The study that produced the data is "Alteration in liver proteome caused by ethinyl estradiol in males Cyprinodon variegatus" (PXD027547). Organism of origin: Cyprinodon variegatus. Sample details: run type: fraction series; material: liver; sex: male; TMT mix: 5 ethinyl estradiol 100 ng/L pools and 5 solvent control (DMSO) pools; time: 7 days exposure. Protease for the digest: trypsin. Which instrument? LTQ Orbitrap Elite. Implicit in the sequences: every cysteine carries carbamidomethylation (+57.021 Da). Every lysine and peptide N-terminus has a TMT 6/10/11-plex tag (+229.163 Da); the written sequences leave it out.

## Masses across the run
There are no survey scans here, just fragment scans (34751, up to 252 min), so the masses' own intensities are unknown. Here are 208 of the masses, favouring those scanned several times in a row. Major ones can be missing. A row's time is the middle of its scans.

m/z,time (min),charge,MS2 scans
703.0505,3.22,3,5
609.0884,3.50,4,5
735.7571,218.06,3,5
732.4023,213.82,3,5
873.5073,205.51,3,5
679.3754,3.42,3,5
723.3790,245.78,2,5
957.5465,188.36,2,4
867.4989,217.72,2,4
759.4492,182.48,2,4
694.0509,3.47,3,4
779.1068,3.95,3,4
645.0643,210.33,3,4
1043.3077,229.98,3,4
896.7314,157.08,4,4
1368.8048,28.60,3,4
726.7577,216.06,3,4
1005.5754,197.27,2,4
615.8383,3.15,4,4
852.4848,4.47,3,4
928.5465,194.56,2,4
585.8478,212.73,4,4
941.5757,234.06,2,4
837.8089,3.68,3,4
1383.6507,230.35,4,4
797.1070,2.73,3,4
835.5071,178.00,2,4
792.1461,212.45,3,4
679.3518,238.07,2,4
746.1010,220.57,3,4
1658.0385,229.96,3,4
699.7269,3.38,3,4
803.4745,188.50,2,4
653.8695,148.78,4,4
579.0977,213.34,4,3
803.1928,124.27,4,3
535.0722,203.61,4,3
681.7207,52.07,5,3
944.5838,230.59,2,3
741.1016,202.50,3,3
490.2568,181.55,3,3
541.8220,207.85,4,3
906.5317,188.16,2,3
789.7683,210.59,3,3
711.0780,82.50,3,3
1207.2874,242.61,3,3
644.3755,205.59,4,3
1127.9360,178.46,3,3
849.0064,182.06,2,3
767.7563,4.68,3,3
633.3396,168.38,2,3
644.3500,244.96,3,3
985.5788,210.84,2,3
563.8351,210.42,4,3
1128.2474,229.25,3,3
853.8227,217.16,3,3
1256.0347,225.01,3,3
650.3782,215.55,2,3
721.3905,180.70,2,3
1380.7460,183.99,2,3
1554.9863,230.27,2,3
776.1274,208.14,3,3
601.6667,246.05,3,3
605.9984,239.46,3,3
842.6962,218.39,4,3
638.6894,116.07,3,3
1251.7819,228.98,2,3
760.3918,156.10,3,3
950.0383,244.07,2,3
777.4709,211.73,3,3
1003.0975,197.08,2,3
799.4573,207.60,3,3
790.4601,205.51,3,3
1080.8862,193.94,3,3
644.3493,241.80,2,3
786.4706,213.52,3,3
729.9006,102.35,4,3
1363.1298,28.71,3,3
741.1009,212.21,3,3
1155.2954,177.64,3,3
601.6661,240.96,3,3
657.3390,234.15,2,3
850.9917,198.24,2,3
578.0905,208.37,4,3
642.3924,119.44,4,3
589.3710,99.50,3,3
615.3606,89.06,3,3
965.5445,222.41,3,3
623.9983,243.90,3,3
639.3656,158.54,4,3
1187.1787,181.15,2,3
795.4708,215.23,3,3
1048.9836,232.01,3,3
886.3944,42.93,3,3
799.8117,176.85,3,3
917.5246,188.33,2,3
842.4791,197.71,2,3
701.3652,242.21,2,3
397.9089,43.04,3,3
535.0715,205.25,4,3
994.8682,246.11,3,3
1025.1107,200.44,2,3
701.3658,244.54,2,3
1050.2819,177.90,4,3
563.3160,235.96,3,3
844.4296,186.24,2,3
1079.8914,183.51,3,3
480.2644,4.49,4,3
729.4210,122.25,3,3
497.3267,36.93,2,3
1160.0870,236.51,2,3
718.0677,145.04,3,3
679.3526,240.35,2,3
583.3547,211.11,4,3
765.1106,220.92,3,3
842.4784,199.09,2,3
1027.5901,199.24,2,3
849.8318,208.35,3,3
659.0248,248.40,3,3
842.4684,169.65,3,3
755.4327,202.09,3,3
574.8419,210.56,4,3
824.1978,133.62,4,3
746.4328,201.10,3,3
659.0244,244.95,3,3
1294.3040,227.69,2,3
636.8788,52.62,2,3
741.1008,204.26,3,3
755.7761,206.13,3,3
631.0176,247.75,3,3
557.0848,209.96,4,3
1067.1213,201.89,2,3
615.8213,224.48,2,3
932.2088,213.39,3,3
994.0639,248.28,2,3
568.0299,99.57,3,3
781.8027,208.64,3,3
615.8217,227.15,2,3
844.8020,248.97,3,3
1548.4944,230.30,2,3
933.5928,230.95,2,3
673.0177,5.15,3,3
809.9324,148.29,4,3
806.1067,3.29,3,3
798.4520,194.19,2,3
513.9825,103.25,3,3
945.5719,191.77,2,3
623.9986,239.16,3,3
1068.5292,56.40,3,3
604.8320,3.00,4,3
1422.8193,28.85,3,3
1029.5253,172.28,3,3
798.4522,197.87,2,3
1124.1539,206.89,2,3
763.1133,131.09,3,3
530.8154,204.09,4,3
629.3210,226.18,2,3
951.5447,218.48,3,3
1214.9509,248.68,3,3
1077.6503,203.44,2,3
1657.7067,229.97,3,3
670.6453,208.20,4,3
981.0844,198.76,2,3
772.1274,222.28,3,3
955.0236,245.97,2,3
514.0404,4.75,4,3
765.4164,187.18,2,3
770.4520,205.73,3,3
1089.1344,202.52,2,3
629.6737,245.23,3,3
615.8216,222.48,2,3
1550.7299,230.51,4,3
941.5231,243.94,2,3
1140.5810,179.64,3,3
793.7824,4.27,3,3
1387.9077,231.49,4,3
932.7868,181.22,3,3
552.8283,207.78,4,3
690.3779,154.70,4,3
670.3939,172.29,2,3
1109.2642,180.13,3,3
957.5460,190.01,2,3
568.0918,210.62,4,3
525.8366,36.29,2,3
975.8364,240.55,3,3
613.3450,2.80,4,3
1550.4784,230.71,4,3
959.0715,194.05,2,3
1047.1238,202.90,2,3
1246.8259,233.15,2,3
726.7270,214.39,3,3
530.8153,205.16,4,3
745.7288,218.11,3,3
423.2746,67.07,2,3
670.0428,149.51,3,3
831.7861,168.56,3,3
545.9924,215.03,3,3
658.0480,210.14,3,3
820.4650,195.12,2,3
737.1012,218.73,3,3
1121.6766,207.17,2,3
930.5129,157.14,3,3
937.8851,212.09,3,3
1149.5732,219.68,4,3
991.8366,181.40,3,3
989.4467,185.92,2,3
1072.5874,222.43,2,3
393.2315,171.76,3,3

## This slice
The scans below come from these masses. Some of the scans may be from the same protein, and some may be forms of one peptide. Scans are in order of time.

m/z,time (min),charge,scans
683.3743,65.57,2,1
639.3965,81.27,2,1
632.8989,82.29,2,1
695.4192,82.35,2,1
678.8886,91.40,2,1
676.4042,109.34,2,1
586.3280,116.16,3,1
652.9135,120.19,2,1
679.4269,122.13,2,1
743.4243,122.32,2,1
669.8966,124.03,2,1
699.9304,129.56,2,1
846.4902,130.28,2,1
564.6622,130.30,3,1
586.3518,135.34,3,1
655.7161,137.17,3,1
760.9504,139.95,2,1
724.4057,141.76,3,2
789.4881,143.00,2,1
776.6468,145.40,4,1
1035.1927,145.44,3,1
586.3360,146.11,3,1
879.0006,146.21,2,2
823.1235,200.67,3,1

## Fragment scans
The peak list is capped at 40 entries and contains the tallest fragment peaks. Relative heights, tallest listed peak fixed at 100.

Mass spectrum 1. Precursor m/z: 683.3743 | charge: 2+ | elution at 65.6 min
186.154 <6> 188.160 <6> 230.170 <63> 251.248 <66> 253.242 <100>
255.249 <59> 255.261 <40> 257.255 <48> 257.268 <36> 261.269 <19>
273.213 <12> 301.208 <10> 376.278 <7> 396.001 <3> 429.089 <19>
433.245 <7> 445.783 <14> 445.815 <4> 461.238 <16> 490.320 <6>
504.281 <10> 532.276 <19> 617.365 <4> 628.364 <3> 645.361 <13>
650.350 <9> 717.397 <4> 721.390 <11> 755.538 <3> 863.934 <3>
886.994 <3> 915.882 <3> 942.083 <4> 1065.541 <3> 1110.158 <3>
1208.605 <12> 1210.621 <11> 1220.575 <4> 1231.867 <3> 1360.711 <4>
Potential peptides:
1) ACAIACNK - 99%
Fragment matches: 230.170 [whole tag], 273.213 [a1], 301.208 [b1], 376.278 [y1], 433.245 [a2], 461.238 [b2], 490.320 [y2], 504.281 [a3], 532.276 [b3], 617.365 [a4], 645.361 [b4], 650.350 [y3], 721.390 [y4], 1065.541 [y7]

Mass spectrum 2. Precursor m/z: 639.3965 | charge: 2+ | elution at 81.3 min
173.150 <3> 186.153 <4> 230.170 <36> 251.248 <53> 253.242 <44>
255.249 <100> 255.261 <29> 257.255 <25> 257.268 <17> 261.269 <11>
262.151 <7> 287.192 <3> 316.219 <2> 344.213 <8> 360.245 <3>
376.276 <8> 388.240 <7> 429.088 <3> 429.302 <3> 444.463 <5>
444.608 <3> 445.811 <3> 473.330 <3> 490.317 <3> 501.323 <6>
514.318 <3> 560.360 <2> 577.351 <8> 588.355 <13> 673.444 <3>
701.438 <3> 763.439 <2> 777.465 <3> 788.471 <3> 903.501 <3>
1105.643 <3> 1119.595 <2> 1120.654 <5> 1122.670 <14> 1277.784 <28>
Potential peptides:
1) GTLSISNK - 90%
Fragment matches: 230.170 [whole tag], 287.192 [b1], 360.245 [a2], 376.276 [y1], 388.240 [b2], 473.330 [a3], 490.317 [y2], 501.323 [b3], 560.360 [a4], 577.351 [y3], 588.355 [b4], 673.444 [a5], 701.438 [b5], 777.465 [y5], 788.471 [b6], 1277.784 [precursor]

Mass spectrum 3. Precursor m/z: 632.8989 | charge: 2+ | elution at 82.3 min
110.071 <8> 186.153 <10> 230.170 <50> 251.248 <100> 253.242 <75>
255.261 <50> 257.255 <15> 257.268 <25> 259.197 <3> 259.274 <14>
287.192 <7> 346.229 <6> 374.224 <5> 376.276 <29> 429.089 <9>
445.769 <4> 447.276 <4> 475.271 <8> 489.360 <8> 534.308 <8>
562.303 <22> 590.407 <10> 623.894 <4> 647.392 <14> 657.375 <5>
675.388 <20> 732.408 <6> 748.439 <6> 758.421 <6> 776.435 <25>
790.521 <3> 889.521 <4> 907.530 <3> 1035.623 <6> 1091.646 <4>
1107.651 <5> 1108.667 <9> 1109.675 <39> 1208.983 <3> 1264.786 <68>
Potential peptides:
1) GSTSLTIK - 99%
Fragment matches: 230.170 [whole tag], 259.197 [a1], 287.192 [b1], 346.229 [a2], 374.224 [b2], 376.276 [y1], 447.276 [a3], 475.271 [b3], 489.360 [y2], 534.308 [a4], 562.303 [b4], 590.407 [y3], 623.894 [precursor-H2O++], 647.392 [a5], 657.375 [b5-H2O], 675.388 [b5], 748.439 [a6], 758.421 [b6-H2O], 776.435 [b6], 790.521 [y5], 889.521 [b7], 1264.786 [precursor]

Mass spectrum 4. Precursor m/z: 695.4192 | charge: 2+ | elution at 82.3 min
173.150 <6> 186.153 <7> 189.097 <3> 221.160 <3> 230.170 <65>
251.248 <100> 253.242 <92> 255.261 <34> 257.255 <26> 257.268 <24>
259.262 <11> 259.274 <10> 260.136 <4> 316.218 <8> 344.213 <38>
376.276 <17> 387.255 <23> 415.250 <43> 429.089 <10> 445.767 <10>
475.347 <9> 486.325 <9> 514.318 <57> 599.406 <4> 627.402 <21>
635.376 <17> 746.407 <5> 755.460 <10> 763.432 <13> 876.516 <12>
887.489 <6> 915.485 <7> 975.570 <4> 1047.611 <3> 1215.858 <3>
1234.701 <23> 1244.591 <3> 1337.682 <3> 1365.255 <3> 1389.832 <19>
Potential peptides:
1) NAVIQCVK - 99%
Fragment matches: 230.170 [whole tag], 316.218 [a1], 344.213 [b1], 376.276 [y1], 387.255 [a2], 415.250 [b2], 475.347 [y2], 486.325 [a3], 514.318 [b3], 599.406 [a4], 627.402 [b4], 635.376 [y3], 746.407 [y4-NH3], 755.460 [b5], 763.432 [y4], 876.516 [y5], 915.485 [b6], 1389.832 [precursor]

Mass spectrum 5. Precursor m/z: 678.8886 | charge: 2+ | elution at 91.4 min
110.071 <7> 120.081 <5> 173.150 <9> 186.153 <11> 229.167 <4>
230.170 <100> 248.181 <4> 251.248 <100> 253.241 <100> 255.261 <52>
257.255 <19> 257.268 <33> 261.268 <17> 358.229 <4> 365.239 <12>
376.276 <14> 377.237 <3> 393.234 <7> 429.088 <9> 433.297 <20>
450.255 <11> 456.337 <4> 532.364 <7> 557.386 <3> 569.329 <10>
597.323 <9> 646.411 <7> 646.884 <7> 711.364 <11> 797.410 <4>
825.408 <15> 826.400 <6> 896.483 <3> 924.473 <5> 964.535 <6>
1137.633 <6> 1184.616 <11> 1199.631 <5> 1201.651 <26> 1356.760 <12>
Potential peptides:
1) YGFNNVGK - 99%
Fragment matches: 120.081 [immonium F], 230.170 [whole tag], 365.239 [a1], 376.276 [y1], 393.234 [b1], 433.297 [y2], 450.255 [b2], 532.364 [y3], 569.329 [a3], 597.323 [b3], 646.411 [y4], 711.364 [b4], 797.410 [a5], 825.408 [b5], 896.483 [a6], 924.473 [b6], 964.535 [y7], 1356.760 [precursor]

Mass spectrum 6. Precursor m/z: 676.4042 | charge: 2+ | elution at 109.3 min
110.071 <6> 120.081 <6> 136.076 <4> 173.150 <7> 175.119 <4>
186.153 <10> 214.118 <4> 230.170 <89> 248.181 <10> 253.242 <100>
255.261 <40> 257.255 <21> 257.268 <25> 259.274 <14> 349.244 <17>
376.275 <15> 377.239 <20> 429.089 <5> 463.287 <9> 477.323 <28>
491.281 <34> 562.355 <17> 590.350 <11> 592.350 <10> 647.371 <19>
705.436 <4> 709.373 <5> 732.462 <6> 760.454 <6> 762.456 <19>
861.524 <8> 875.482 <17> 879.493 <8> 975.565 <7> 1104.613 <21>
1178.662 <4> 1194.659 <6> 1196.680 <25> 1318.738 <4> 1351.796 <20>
Potential peptides:
1) FNVGIDTK - 99%
Fragment matches: 120.081 [immonium F], 230.170 [whole tag], 349.244 [a1], 376.275 [y1], 377.239 [b1], 463.287 [a2], 477.323 [y2], 491.281 [b2], 562.355 [a3], 590.350 [b3], 592.350 [y3], 647.371 [b4], 705.436 [y4], 732.462 [a5], 760.454 [b5], 762.456 [y5], 861.524 [y6], 875.482 [b6], 975.565 [y7], 1351.796 [precursor]

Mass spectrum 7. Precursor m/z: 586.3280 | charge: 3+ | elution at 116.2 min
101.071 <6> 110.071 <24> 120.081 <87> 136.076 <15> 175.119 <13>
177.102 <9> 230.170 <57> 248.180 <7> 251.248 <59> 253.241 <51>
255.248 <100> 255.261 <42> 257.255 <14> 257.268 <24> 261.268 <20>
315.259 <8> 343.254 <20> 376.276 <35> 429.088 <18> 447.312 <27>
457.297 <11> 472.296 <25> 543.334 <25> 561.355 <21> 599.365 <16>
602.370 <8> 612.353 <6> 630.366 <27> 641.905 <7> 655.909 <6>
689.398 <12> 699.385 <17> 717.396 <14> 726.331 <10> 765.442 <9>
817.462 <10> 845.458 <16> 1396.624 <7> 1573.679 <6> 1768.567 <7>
Potential peptides:
1) IEASSQFGFNAK - 99%
Fragment matches: 101.071 [immonium Q], 120.081 [immonium F], 230.170 [whole tag], 315.259 [a1], 343.254 [b1], 376.276 [y1], 447.312 [y2], 472.296 [b2], 543.334 [b3], 561.355 [y3], 602.370 [a4], 612.353 [b4-H2O], 630.366 [b4], 689.398 [a5], 699.385 [b5-H2O], 717.396 [b5], 765.442 [y5], 817.462 [a6], 845.458 [b6]

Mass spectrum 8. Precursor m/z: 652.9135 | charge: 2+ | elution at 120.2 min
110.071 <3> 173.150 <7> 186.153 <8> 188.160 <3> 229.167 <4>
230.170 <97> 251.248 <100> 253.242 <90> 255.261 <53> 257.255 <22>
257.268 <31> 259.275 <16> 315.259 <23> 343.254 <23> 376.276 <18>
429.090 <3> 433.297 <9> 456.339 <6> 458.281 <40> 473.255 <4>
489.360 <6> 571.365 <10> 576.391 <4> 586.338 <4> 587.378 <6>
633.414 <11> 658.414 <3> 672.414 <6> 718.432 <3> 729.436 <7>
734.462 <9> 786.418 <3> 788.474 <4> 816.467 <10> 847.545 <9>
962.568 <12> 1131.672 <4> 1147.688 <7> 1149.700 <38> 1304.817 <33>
Potential peptides:
1) IDLTGSLK - 99%
Fragment matches: 230.170 [whole tag], 315.259 [a1], 343.254 [b1], 376.276 [y1], 458.281 [b2], 489.360 [y2], 571.365 [b3], 576.391 [y3], 633.414 [y4], 672.414 [b4], 729.436 [b5], 734.462 [y5], 788.474 [a6], 816.467 [b6], 847.545 [y6], 962.568 [y7], 1304.817 [precursor]

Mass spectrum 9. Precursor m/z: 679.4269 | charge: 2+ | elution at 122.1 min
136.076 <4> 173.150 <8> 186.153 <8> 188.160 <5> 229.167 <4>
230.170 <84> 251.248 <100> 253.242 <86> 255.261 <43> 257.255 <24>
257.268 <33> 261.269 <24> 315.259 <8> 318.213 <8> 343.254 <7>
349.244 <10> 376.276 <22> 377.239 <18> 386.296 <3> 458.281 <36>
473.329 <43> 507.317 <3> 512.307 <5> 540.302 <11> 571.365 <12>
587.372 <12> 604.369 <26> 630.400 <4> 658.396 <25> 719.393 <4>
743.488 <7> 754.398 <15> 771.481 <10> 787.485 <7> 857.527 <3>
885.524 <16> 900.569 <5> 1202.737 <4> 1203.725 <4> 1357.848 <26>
Potential peptides:
1) LDLSLNPK - 99%
Fragment matches: 230.170 [whole tag], 315.259 [a1], 343.254 [b1], 376.276 [y1], 458.281 [b2], 473.329 [y2], 571.365 [b3], 587.372 [y3], 630.400 [a4], 658.396 [b4], 743.488 [a5], 771.481 [b5], 787.485 [y5], 857.527 [a6], 885.524 [b6], 900.569 [y6], 1357.848 [precursor]

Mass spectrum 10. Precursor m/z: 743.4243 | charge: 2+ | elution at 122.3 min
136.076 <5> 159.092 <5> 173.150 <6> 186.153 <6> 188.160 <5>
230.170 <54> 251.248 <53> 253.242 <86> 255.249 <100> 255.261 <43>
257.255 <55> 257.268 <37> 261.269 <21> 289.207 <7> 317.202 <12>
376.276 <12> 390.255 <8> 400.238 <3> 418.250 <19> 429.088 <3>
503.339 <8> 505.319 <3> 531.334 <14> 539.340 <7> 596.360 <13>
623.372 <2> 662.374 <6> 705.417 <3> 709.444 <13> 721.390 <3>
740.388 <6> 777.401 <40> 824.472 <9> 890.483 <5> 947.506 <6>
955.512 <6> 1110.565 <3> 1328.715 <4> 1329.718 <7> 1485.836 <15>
Potential peptides:
1) STLMDLGYK - 99%
Fragment matches: 136.076 [immonium Y], 230.170 [whole tag], 289.207 [a1], 317.202 [b1], 376.276 [y1], 390.255 [a2], 400.238 [b2-H2O], 418.250 [b2], 503.339 [a3], 531.334 [b3], 539.340 [y2], 596.360 [y3], 662.374 [b4], 709.444 [y4], 777.401 [b5], 824.472 [y5], 890.483 [b6], 947.506 [b7], 955.512 [y6], 1110.565 [b8], 1485.836 [precursor]

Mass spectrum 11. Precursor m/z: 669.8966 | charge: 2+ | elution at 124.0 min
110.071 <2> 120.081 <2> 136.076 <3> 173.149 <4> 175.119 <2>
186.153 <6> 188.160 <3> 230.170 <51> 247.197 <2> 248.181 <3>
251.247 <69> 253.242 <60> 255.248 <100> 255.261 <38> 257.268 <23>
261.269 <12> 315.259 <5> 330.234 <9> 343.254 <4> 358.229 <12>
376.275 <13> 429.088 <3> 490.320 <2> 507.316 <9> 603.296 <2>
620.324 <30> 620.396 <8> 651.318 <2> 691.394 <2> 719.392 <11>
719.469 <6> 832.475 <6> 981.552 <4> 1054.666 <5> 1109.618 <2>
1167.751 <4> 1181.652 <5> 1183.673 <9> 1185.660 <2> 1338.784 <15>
Potential peptides:
1) QFDVLMK - 99%
Fragment matches: 120.081 [immonium F], 230.170 [whole tag], 330.234 [a1], 358.229 [b1], 376.275 [y1], 507.316 [y2], 603.296 [b3-NH3], 620.324 [b3], 620.396 [y3], 691.394 [a4], 719.392 [b4], 719.469 [y4], 832.475 [b5], 1338.784 [precursor]

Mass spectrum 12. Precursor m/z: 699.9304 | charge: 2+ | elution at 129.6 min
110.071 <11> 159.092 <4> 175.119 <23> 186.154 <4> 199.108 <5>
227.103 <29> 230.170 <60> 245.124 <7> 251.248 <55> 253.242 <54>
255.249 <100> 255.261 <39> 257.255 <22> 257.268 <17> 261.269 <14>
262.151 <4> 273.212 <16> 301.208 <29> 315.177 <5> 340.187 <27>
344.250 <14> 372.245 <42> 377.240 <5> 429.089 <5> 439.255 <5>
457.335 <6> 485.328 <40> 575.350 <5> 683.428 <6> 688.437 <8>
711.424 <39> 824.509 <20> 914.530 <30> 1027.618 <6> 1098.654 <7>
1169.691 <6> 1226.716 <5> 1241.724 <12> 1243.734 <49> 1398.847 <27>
Potential peptides:
1) AALPEIVTLSR - 99%
Fragment matches: 175.119 [y1], 230.170 [whole tag], 245.124 [y2-NH3], 262.151 [y2], 273.212 [a1], 301.208 [b1], 340.187 [internal-LPE], 344.250 [a2], 372.245 [b2], 439.255 [internal-PEIV], 457.335 [a3], 485.328 [b3], 575.350 [y5], 683.428 [a5], 688.437 [y6], 711.424 [b5], 824.509 [b6], 914.530 [y8], 1027.618 [y9], 1098.654 [y10], 1398.847 [precursor]

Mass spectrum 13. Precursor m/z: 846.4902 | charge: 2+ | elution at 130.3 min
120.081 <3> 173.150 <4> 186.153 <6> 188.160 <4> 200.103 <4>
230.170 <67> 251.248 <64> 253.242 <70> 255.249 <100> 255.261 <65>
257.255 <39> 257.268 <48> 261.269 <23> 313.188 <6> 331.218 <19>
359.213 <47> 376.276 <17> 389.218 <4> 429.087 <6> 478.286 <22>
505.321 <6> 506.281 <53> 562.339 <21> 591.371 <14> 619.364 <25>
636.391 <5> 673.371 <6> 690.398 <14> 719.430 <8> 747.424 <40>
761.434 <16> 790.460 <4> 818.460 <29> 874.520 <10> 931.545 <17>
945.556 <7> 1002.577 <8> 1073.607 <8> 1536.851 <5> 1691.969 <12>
Potential peptides:
1) EFIQALAQGEK - 99%
Fragment matches: 120.081 [immonium F], 200.103 [internal-QA], 230.170 [whole tag], 313.188 [internal-IQA], 331.218 [a1], 359.213 [b1], 376.276 [y1], 389.218 [internal-FIQ], 478.286 [a2], 505.321 [y2], 506.281 [b2], 562.339 [y3], 591.371 [a3], 619.364 [b3], 673.371 [y4-NH3], 690.398 [y4], 719.430 [a4], 747.424 [b4], 761.434 [y5], 790.460 [a5], 818.460 [b5], 874.520 [y6], 931.545 [b6], 945.556 [y7], 1002.577 [b7], 1073.607 [y8], 1691.969 [precursor]

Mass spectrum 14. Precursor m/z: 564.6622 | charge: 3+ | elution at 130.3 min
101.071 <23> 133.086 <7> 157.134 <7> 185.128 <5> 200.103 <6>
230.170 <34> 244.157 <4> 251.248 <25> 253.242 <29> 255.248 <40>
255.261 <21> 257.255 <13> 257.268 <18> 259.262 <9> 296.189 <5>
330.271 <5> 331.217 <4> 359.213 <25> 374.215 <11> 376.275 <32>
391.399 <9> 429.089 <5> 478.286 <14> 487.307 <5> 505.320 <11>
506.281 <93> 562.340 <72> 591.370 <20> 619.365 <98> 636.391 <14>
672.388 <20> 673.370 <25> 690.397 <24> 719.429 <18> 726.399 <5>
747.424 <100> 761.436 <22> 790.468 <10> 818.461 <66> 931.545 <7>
Same neutral mass as scan 13, in a different charge state and at about the same time. Recurring here: that scan's b4, b5, b6, y1, y2, y3, y4 and y5.
Potential peptides:
1) EFIQALAQGEK - 99%
Fragment matches: 101.071 [immonium Q], 157.134 [internal-AL-CO], 185.128 [internal-AL], 200.103 [internal-QA], 230.170 [whole tag], 244.157 [y2-H2O++], 331.217 [a1], 359.213 [b1], 376.275 [y1], 478.286 [a2], 487.307 [y2-H2O], 505.320 [y2], 506.281 [b2], 562.340 [y3], 591.370 [a3], 619.365 [b3], 672.388 [y4-H2O], 673.370 [y4-NH3], 690.397 [y4], 719.429 [a4], 747.424 [b4], 761.436 [y5], 790.468 [a5], 818.461 [b5], 931.545 [b6]

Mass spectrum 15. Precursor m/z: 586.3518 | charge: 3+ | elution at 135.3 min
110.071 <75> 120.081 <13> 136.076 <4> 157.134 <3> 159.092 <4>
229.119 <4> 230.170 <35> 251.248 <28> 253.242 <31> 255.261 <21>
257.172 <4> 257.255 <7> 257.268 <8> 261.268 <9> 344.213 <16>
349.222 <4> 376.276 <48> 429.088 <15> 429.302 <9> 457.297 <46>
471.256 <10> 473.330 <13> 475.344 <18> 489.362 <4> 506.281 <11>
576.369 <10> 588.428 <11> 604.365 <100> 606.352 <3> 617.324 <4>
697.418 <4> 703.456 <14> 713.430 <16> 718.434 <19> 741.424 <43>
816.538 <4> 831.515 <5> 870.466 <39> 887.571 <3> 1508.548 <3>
Potential peptides:
1) NIFHEAIDLVK - 99%
Fragment matches: 110.071 [immonium H], 120.081 [immonium F], 229.119 [internal-ID], 230.170 [whole tag], 344.213 [b1], 376.276 [y1], 429.302 [a2], 457.297 [b2], 471.256 [b6++], 475.344 [y2], 576.369 [a3], 588.428 [y3], 604.365 [b3], 703.456 [y4], 713.430 [a4], 741.424 [b4], 816.538 [y5], 870.466 [b5], 887.571 [y6]

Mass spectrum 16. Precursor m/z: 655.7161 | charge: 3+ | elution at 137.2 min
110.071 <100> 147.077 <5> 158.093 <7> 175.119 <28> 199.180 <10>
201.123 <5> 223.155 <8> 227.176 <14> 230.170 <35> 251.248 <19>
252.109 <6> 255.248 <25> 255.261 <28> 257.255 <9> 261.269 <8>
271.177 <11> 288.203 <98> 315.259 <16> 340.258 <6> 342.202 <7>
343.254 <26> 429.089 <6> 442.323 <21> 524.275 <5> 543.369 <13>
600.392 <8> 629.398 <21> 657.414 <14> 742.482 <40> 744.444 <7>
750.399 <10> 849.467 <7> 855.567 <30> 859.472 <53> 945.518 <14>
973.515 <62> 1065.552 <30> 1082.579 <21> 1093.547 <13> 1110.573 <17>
Potential peptides:
1) IVTGGSDNHLILLDLR - 99%
Fragment matches: 110.071 [immonium H], 158.093 [y1-NH3], 175.119 [y1], 199.180 [internal-LI-CO], 201.123 [internal-VT], 227.176 [internal-LI], 230.170 [whole tag], 252.109 [internal-NH], 271.177 [y2-NH3], 288.203 [y2], 315.259 [a1], 340.258 [internal-LIL], 342.202 [internal-LLD], 343.254 [b1], 442.323 [b2], 543.369 [b3], 600.392 [b4], 629.398 [y5], 657.414 [b5], 742.482 [y6], 744.444 [b6], 855.567 [y7], 859.472 [b7], 945.518 [a8], 973.515 [b8], 1082.579 [a9], 1093.547 [b9-NH3], 1110.573 [b9]

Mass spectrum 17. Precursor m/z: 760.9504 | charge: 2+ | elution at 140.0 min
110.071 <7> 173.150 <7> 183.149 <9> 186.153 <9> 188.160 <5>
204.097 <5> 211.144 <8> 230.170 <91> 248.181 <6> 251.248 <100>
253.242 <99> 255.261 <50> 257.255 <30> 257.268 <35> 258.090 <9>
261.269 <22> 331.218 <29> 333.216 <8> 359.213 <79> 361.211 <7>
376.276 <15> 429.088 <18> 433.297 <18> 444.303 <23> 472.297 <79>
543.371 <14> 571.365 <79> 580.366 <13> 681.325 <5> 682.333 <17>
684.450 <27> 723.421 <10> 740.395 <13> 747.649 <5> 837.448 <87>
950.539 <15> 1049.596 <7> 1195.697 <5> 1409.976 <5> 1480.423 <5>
Potential peptides:
1) EIVLPCFGK - 99%
Fragment matches: 183.149 [internal-LP-CO], 211.144 [internal-LP], 230.170 [whole tag], 258.090 [internal-PC], 331.218 [a1], 359.213 [b1], 376.276 [y1], 433.297 [y2], 444.303 [a2], 472.297 [b2], 543.371 [a3], 571.365 [b3], 580.366 [y3], 684.450 [b4], 740.395 [y4], 837.448 [y5], 950.539 [y6], 1049.596 [y7]

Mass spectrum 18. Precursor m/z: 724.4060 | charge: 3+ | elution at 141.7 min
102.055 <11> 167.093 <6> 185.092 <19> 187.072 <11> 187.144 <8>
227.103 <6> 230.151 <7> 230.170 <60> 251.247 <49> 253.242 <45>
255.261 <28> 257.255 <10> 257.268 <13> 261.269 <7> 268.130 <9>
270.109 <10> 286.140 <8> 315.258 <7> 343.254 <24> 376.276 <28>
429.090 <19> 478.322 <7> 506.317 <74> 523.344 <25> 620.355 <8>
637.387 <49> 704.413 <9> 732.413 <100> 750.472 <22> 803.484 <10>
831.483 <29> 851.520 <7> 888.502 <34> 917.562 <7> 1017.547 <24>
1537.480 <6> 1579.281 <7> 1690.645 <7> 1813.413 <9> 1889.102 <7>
Potential peptides:
1) LYPEVGETTTTLNFK - 99%
Fragment matches: 102.055 [immonium E], 187.072 [internal-GE], 227.103 [internal-PE], 230.170 [whole tag], 268.130 [internal-EVG-H2O], 286.140 [internal-EVG], 315.258 [a1], 343.254 [b1], 376.276 [y1], 478.322 [a2], 506.317 [b2], 523.344 [y2], 620.355 [y3-NH3], 637.387 [y3], 704.413 [a4], 732.413 [b4], 750.472 [y4], 803.484 [a5], 831.483 [b5], 851.520 [y5], 888.502 [b6], 1017.547 [b7]

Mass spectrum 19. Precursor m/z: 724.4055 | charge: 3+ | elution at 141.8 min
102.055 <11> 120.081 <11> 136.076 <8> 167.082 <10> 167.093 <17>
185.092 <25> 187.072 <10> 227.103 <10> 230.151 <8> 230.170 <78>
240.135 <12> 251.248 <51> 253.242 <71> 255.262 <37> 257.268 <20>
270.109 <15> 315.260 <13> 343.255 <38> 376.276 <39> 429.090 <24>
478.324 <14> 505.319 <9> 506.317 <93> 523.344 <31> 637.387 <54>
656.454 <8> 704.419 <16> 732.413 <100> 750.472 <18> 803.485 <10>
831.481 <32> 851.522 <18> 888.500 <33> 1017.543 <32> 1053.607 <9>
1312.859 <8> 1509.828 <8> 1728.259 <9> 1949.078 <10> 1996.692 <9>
The same precursor as scan 18 and at about the same time. The peaks in common include scan 18's b5, b6, b7, y1, y2, y3, y4 and y5.
Potential peptides:
1) LYPEVGETTTTLNFK - 99%
Fragment matches: 102.055 [immonium E], 120.081 [immonium F], 136.076 [immonium Y], 187.072 [internal-GE], 227.103 [internal-PE], 230.170 [whole tag], 315.260 [a1], 343.255 [b1], 376.276 [y1], 478.324 [a2], 506.317 [b2], 523.344 [y2], 637.387 [y3], 704.419 [a4], 732.413 [b4], 750.472 [y4], 803.485 [a5], 831.481 [b5], 851.522 [y5], 888.500 [b6], 1017.543 [b7], 1053.607 [y7]

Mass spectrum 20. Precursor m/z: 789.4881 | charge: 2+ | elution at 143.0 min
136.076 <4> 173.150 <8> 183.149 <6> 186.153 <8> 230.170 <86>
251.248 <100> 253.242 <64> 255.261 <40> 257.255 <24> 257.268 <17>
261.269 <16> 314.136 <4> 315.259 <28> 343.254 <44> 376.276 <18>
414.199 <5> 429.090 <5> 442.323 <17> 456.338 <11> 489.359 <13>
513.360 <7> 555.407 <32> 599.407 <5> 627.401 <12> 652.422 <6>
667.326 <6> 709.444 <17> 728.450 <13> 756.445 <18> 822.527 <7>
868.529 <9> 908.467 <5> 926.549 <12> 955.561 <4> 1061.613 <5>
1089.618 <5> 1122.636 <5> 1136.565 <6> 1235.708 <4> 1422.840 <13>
Potential peptides:
1) LLGNELGYLK - 99%
Fragment matches: 136.076 [immonium Y], 230.170 [whole tag], 315.259 [a1], 343.254 [b1], 376.276 [y1], 414.199 [internal-LGNE], 456.338 [b2], 489.359 [y2], 513.360 [b3], 599.407 [a4], 627.401 [b4], 652.422 [y3], 709.444 [y4], 728.450 [a5], 756.445 [b5], 822.527 [y5], 926.549 [b7], 1061.613 [a8], 1089.618 [b8], 1122.636 [y8], 1235.708 [y9]

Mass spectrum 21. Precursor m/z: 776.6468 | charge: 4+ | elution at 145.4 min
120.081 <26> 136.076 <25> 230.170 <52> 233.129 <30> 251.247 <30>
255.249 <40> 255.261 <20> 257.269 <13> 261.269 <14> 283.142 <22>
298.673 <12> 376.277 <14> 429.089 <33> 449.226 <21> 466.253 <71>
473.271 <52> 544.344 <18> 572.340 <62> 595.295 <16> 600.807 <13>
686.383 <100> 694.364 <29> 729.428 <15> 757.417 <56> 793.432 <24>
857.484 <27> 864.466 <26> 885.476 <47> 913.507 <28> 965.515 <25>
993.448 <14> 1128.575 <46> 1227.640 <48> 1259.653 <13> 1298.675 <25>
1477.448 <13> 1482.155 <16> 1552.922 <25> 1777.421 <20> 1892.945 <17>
Potential peptides:
1) WGVNAQPYSGSPANFAVYTAVVEPHGR - 99%
Fragment matches: 120.081 [immonium F], 136.076 [immonium Y], 230.170 [whole tag], 283.142 [internal-PAN], 449.226 [y4-NH3], 466.253 [y4], 473.271 [b2], 544.344 [a3], 572.340 [b3], 595.295 [y5], 686.383 [b4], 694.364 [y6], 729.428 [a5], 757.417 [b5], 793.432 [y7], 857.484 [a6], 864.466 [y8], 885.476 [b6], 965.515 [y9], 1128.575 [y10], 1227.640 [y11], 1298.675 [y12]

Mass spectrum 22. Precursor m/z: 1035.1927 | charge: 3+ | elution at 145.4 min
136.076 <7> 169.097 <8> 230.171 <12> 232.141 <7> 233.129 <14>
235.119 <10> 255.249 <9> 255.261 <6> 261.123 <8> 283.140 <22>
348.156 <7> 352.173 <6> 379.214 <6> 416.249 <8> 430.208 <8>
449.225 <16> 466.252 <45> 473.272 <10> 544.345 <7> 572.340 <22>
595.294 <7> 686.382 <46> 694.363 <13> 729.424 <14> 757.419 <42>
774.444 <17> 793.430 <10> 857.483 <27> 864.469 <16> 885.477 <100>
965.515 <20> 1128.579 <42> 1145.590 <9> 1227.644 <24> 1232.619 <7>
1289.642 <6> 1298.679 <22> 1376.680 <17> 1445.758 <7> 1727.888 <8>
Same neutral mass as scan 21, at another charge and at about the same time. Recurring here: scan 21's y5, y6, y7, y8, y9, y10, y11 and y12.
Potential peptides:
1) WGVNAQPYSGSPANFAVYTAVVEPHGR - 99%
Fragment matches: 136.076 [immonium Y], 169.097 [internal-PA], 230.171 [whole tag], 232.141 [y2], 233.129 [internal-PY-CO], 235.119 [internal-PH], 261.123 [internal-PY], 283.140 [internal-PAN], 348.156 [internal-PYS], 352.173 [y3-NH3], 416.249 [b1], 430.208 [internal-PANF], 449.225 [y4-NH3], 466.252 [y4], 473.272 [b2], 544.345 [a3], 572.340 [b3], 595.294 [y5], 686.382 [b4], 694.363 [y6], 729.424 [a5], 757.419 [b5], 793.430 [y7], 857.483 [a6], 864.469 [y8], 885.477 [b6], 965.515 [y9], 1128.579 [y10], 1145.590 [b8], 1227.644 [y11], 1232.619 [b9], 1289.642 [b10], 1298.679 [y12], 1376.680 [b11], 1445.758 [y13], 1727.888 [y16]

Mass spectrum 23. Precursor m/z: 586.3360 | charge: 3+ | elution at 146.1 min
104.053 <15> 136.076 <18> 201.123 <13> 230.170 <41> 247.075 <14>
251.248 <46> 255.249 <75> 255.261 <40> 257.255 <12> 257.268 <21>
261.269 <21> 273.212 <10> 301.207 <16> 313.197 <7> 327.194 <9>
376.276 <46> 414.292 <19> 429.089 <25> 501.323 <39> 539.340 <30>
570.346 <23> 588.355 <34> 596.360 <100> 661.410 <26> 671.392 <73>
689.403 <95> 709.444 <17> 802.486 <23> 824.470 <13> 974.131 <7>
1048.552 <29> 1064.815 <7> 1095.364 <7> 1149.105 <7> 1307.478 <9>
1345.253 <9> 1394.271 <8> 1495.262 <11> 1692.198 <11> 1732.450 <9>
Against scan 10, this peptide measures about 271.15 Da heavier. Recurring here: scan 10's y1, y2, y3, y4 and y5. Moved by the same mass: scan 10's b1 to 588.355 (b4 here), b2 to 689.403 (b5 here), b3 to 802.486 (b6 here), b5 to 1048.552 (b8 here).
Potential peptides:
1) ALSSTLMDLGYK - 99%
Fragment matches: 104.053 [immonium M], 136.076 [immonium Y], 201.123 [internal-LS], 230.170 [whole tag], 247.075 [internal-MD], 273.212 [a1], 301.207 [b1], 376.276 [y1], 414.292 [b2], 501.323 [b3], 539.340 [y2], 570.346 [b4-H2O], 588.355 [b4], 596.360 [y3], 661.410 [a5], 671.392 [b5-H2O], 689.403 [b5], 709.444 [y4], 802.486 [b6], 824.470 [y5], 1048.552 [b8]

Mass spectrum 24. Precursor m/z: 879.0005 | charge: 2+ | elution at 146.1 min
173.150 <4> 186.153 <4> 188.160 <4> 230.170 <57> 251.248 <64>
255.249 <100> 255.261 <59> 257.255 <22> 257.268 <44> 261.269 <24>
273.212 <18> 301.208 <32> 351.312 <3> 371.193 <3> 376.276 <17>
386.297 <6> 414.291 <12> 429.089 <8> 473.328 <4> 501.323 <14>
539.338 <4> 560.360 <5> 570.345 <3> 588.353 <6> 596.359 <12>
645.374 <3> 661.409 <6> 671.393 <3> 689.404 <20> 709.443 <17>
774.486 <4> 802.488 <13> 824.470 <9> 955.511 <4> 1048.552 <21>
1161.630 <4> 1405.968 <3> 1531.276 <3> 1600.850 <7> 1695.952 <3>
Same neutral mass as scan 23, at another charge and at about the same time. The peaks in common include that scan's b5, b6, b8, y1, y2, y3, y4 and y5.
Potential peptides:
1) ALSSTLMDLGYK - 99%
Fragment matches: 230.170 [whole tag], 273.212 [a1], 301.208 [b1], 376.276 [y1], 386.297 [a2], 414.291 [b2], 473.328 [a3], 501.323 [b3], 539.338 [y2], 560.360 [a4], 570.345 [b4-H2O], 588.353 [b4], 596.359 [y3], 661.409 [a5], 671.393 [b5-H2O], 689.404 [b5], 709.443 [y4], 802.488 [b6], 824.470 [y5], 955.511 [y6], 1048.552 [b8], 1161.630 [b9]

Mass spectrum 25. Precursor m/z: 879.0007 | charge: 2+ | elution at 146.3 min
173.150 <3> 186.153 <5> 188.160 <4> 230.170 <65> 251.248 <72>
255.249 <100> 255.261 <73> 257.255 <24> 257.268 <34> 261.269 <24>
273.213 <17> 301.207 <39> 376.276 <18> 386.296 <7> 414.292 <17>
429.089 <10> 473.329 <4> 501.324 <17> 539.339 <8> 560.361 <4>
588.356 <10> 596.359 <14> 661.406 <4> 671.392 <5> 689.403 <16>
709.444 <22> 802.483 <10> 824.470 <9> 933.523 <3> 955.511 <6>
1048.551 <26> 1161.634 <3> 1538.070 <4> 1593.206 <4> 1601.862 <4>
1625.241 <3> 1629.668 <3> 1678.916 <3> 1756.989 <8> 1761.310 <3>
Same precursor as scan 24 and at about the same time. Recurring here: that scan's b8, b9, y1, y2, y3, y4, y5 and y6.
Potential peptides:
1) ALSSTLMDLGYK - 99%
Fragment matches: 230.170 [whole tag], 273.213 [a1], 301.207 [b1], 376.276 [y1], 386.296 [a2], 414.292 [b2], 473.329 [a3], 501.324 [b3], 539.339 [y2], 560.361 [a4], 588.356 [b4], 596.359 [y3], 661.406 [a5], 671.392 [b5-H2O], 689.403 [b5], 709.444 [y4], 802.483 [b6], 824.470 [y5], 933.523 [b7], 955.511 [y6], 1048.551 [b8], 1161.634 [b9], 1756.989 [precursor]

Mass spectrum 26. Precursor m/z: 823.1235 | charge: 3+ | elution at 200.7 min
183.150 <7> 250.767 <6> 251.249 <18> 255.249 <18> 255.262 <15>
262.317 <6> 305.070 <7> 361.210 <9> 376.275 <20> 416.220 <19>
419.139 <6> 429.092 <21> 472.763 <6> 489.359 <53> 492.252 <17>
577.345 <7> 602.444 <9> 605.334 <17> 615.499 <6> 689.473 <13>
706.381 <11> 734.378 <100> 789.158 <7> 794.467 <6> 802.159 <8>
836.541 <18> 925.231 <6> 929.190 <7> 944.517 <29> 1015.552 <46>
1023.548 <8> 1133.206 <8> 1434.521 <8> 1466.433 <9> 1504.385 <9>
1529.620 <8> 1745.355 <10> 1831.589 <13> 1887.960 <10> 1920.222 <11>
Potential peptides:
1) MMLEPLAVSDSEVFSIIK - 99%
Fragment matches: 361.210 [b1], 376.275 [y1], 419.139 [internal-SDSE], 489.359 [y2], 492.252 [b2], 577.345 [a3], 602.444 [y3], 605.334 [b3], 689.473 [y4], 706.381 [a4], 734.378 [b4], 836.541 [y5], 944.517 [b6], 1015.552 [b7]

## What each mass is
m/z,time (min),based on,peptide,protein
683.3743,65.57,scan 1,ACAIACNK,Serine hydroxymethyltransferase (A0A3Q2EBC7)
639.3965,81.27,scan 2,GTLSISNK,"Apolipoprotein Bb, tandem duplicate 2 (A0A3Q2C8H7)"
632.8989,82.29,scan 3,GSTSLTIK,"Apolipoprotein Bb, tandem duplicate 2 (A0A3Q2C8H7)"
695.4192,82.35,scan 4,NAVIQCVK,"Apolipoprotein Bb, tandem duplicate 2 (A0A3Q2C8H7)"
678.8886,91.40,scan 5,YGFNNVGK,"Apolipoprotein Bb, tandem duplicate 2 (A0A3Q2C8H7)"
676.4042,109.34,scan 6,FNVGIDTK,"Apolipoprotein Bb, tandem duplicate 2 (A0A3Q2C8H7)"
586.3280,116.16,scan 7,IEASSQFGFNAK,"Apolipoprotein Bb, tandem duplicate 2 (A0A3Q2C8H7)"
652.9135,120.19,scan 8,IDLTGSLK,"Apolipoprotein Bb, tandem duplicate 2 (A0A3Q2C8H7)"
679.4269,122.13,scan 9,LDLSLNPK,"Apolipoprotein Bb, tandem duplicate 2 (A0A3Q2C8H7)"
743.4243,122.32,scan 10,STLMDLGYK,Serine hydroxymethyltransferase (A0A3Q2EBC7)
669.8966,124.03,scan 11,QFDVLMK,"Apolipoprotein Bb, tandem duplicate 2 (A0A3Q2C8H7)"
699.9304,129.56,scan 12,AALPEIVTLSR,"Apolipoprotein Bb, tandem duplicate 2 (A0A3Q2C8H7)"
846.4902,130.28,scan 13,EFIQALAQGEK,Serine hydroxymethyltransferase (A0A3Q2EBC7)
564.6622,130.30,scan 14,EFIQALAQGEK,Serine hydroxymethyltransferase (A0A3Q2EBC7)
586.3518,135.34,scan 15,NIFHEAIDLVK,"Apolipoprotein Bb, tandem duplicate 2 (A0A3Q2C8H7)"
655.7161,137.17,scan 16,IVTGGSDNHLILLDLR,Serine hydroxymethyltransferase (A0A3Q2EBC7)
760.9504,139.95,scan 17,EIVLPCFGK,"Apolipoprotein Bb, tandem duplicate 2 (A0A3Q2C8H7)"
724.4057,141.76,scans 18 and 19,LYPEVGETTTTLNFK,"Apolipoprotein Bb, tandem duplicate 2 (A0A3Q2C8H7)"
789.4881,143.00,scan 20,LLGNELGYLK,"Apolipoprotein Bb, tandem duplicate 2 (A0A3Q2C8H7)"
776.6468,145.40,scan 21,WGVNAQPYSGSPANFAVYTAVVEPHGR,Serine hydroxymethyltransferase (A0A3Q2EBC7)
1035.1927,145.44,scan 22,WGVNAQPYSGSPANFAVYTAVVEPHGR,Serine hydroxymethyltransferase (A0A3Q2EBC7)
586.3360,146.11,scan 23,ALSSTLMDLGYK,Serine hydroxymethyltransferase (A0A3Q2EBC7)
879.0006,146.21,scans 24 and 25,ALSSTLMDLGYK,Serine hydroxymethyltransferase (A0A3Q2EBC7)
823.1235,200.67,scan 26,MMLEPLAVSDSEVFSIIK,Serine hydroxymethyltransferase (A0A3Q2EBC7)

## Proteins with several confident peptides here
- Scans 1, 10, 13, 14, 16, 21, 22, 23, 24, 25 and 26: 7 peptides of Serine hydroxymethyltransferase (A0A3Q2EBC7). These scans cover residues 20-37, 110-136, 335-362, 377-384 and 445-455 of its 482 residues.
- Scans 2, 3, 4, 5, 6, 7, 8, 9, 11, 12, 15, 17, 18, 19 and 20: 14 peptides of Apolipoprotein Bb, tandem duplicate 2 (A0A3Q2C8H7). These scans cover residues 120-134, 250-257, 342-352, 484-491, 714-720, 747-756, 1398-1409, 1613-1620, 1622-1629, 1707-1714, 2553-2561, 2748-2755, 3032-3039 and 3622-3632 of its 3721 residues.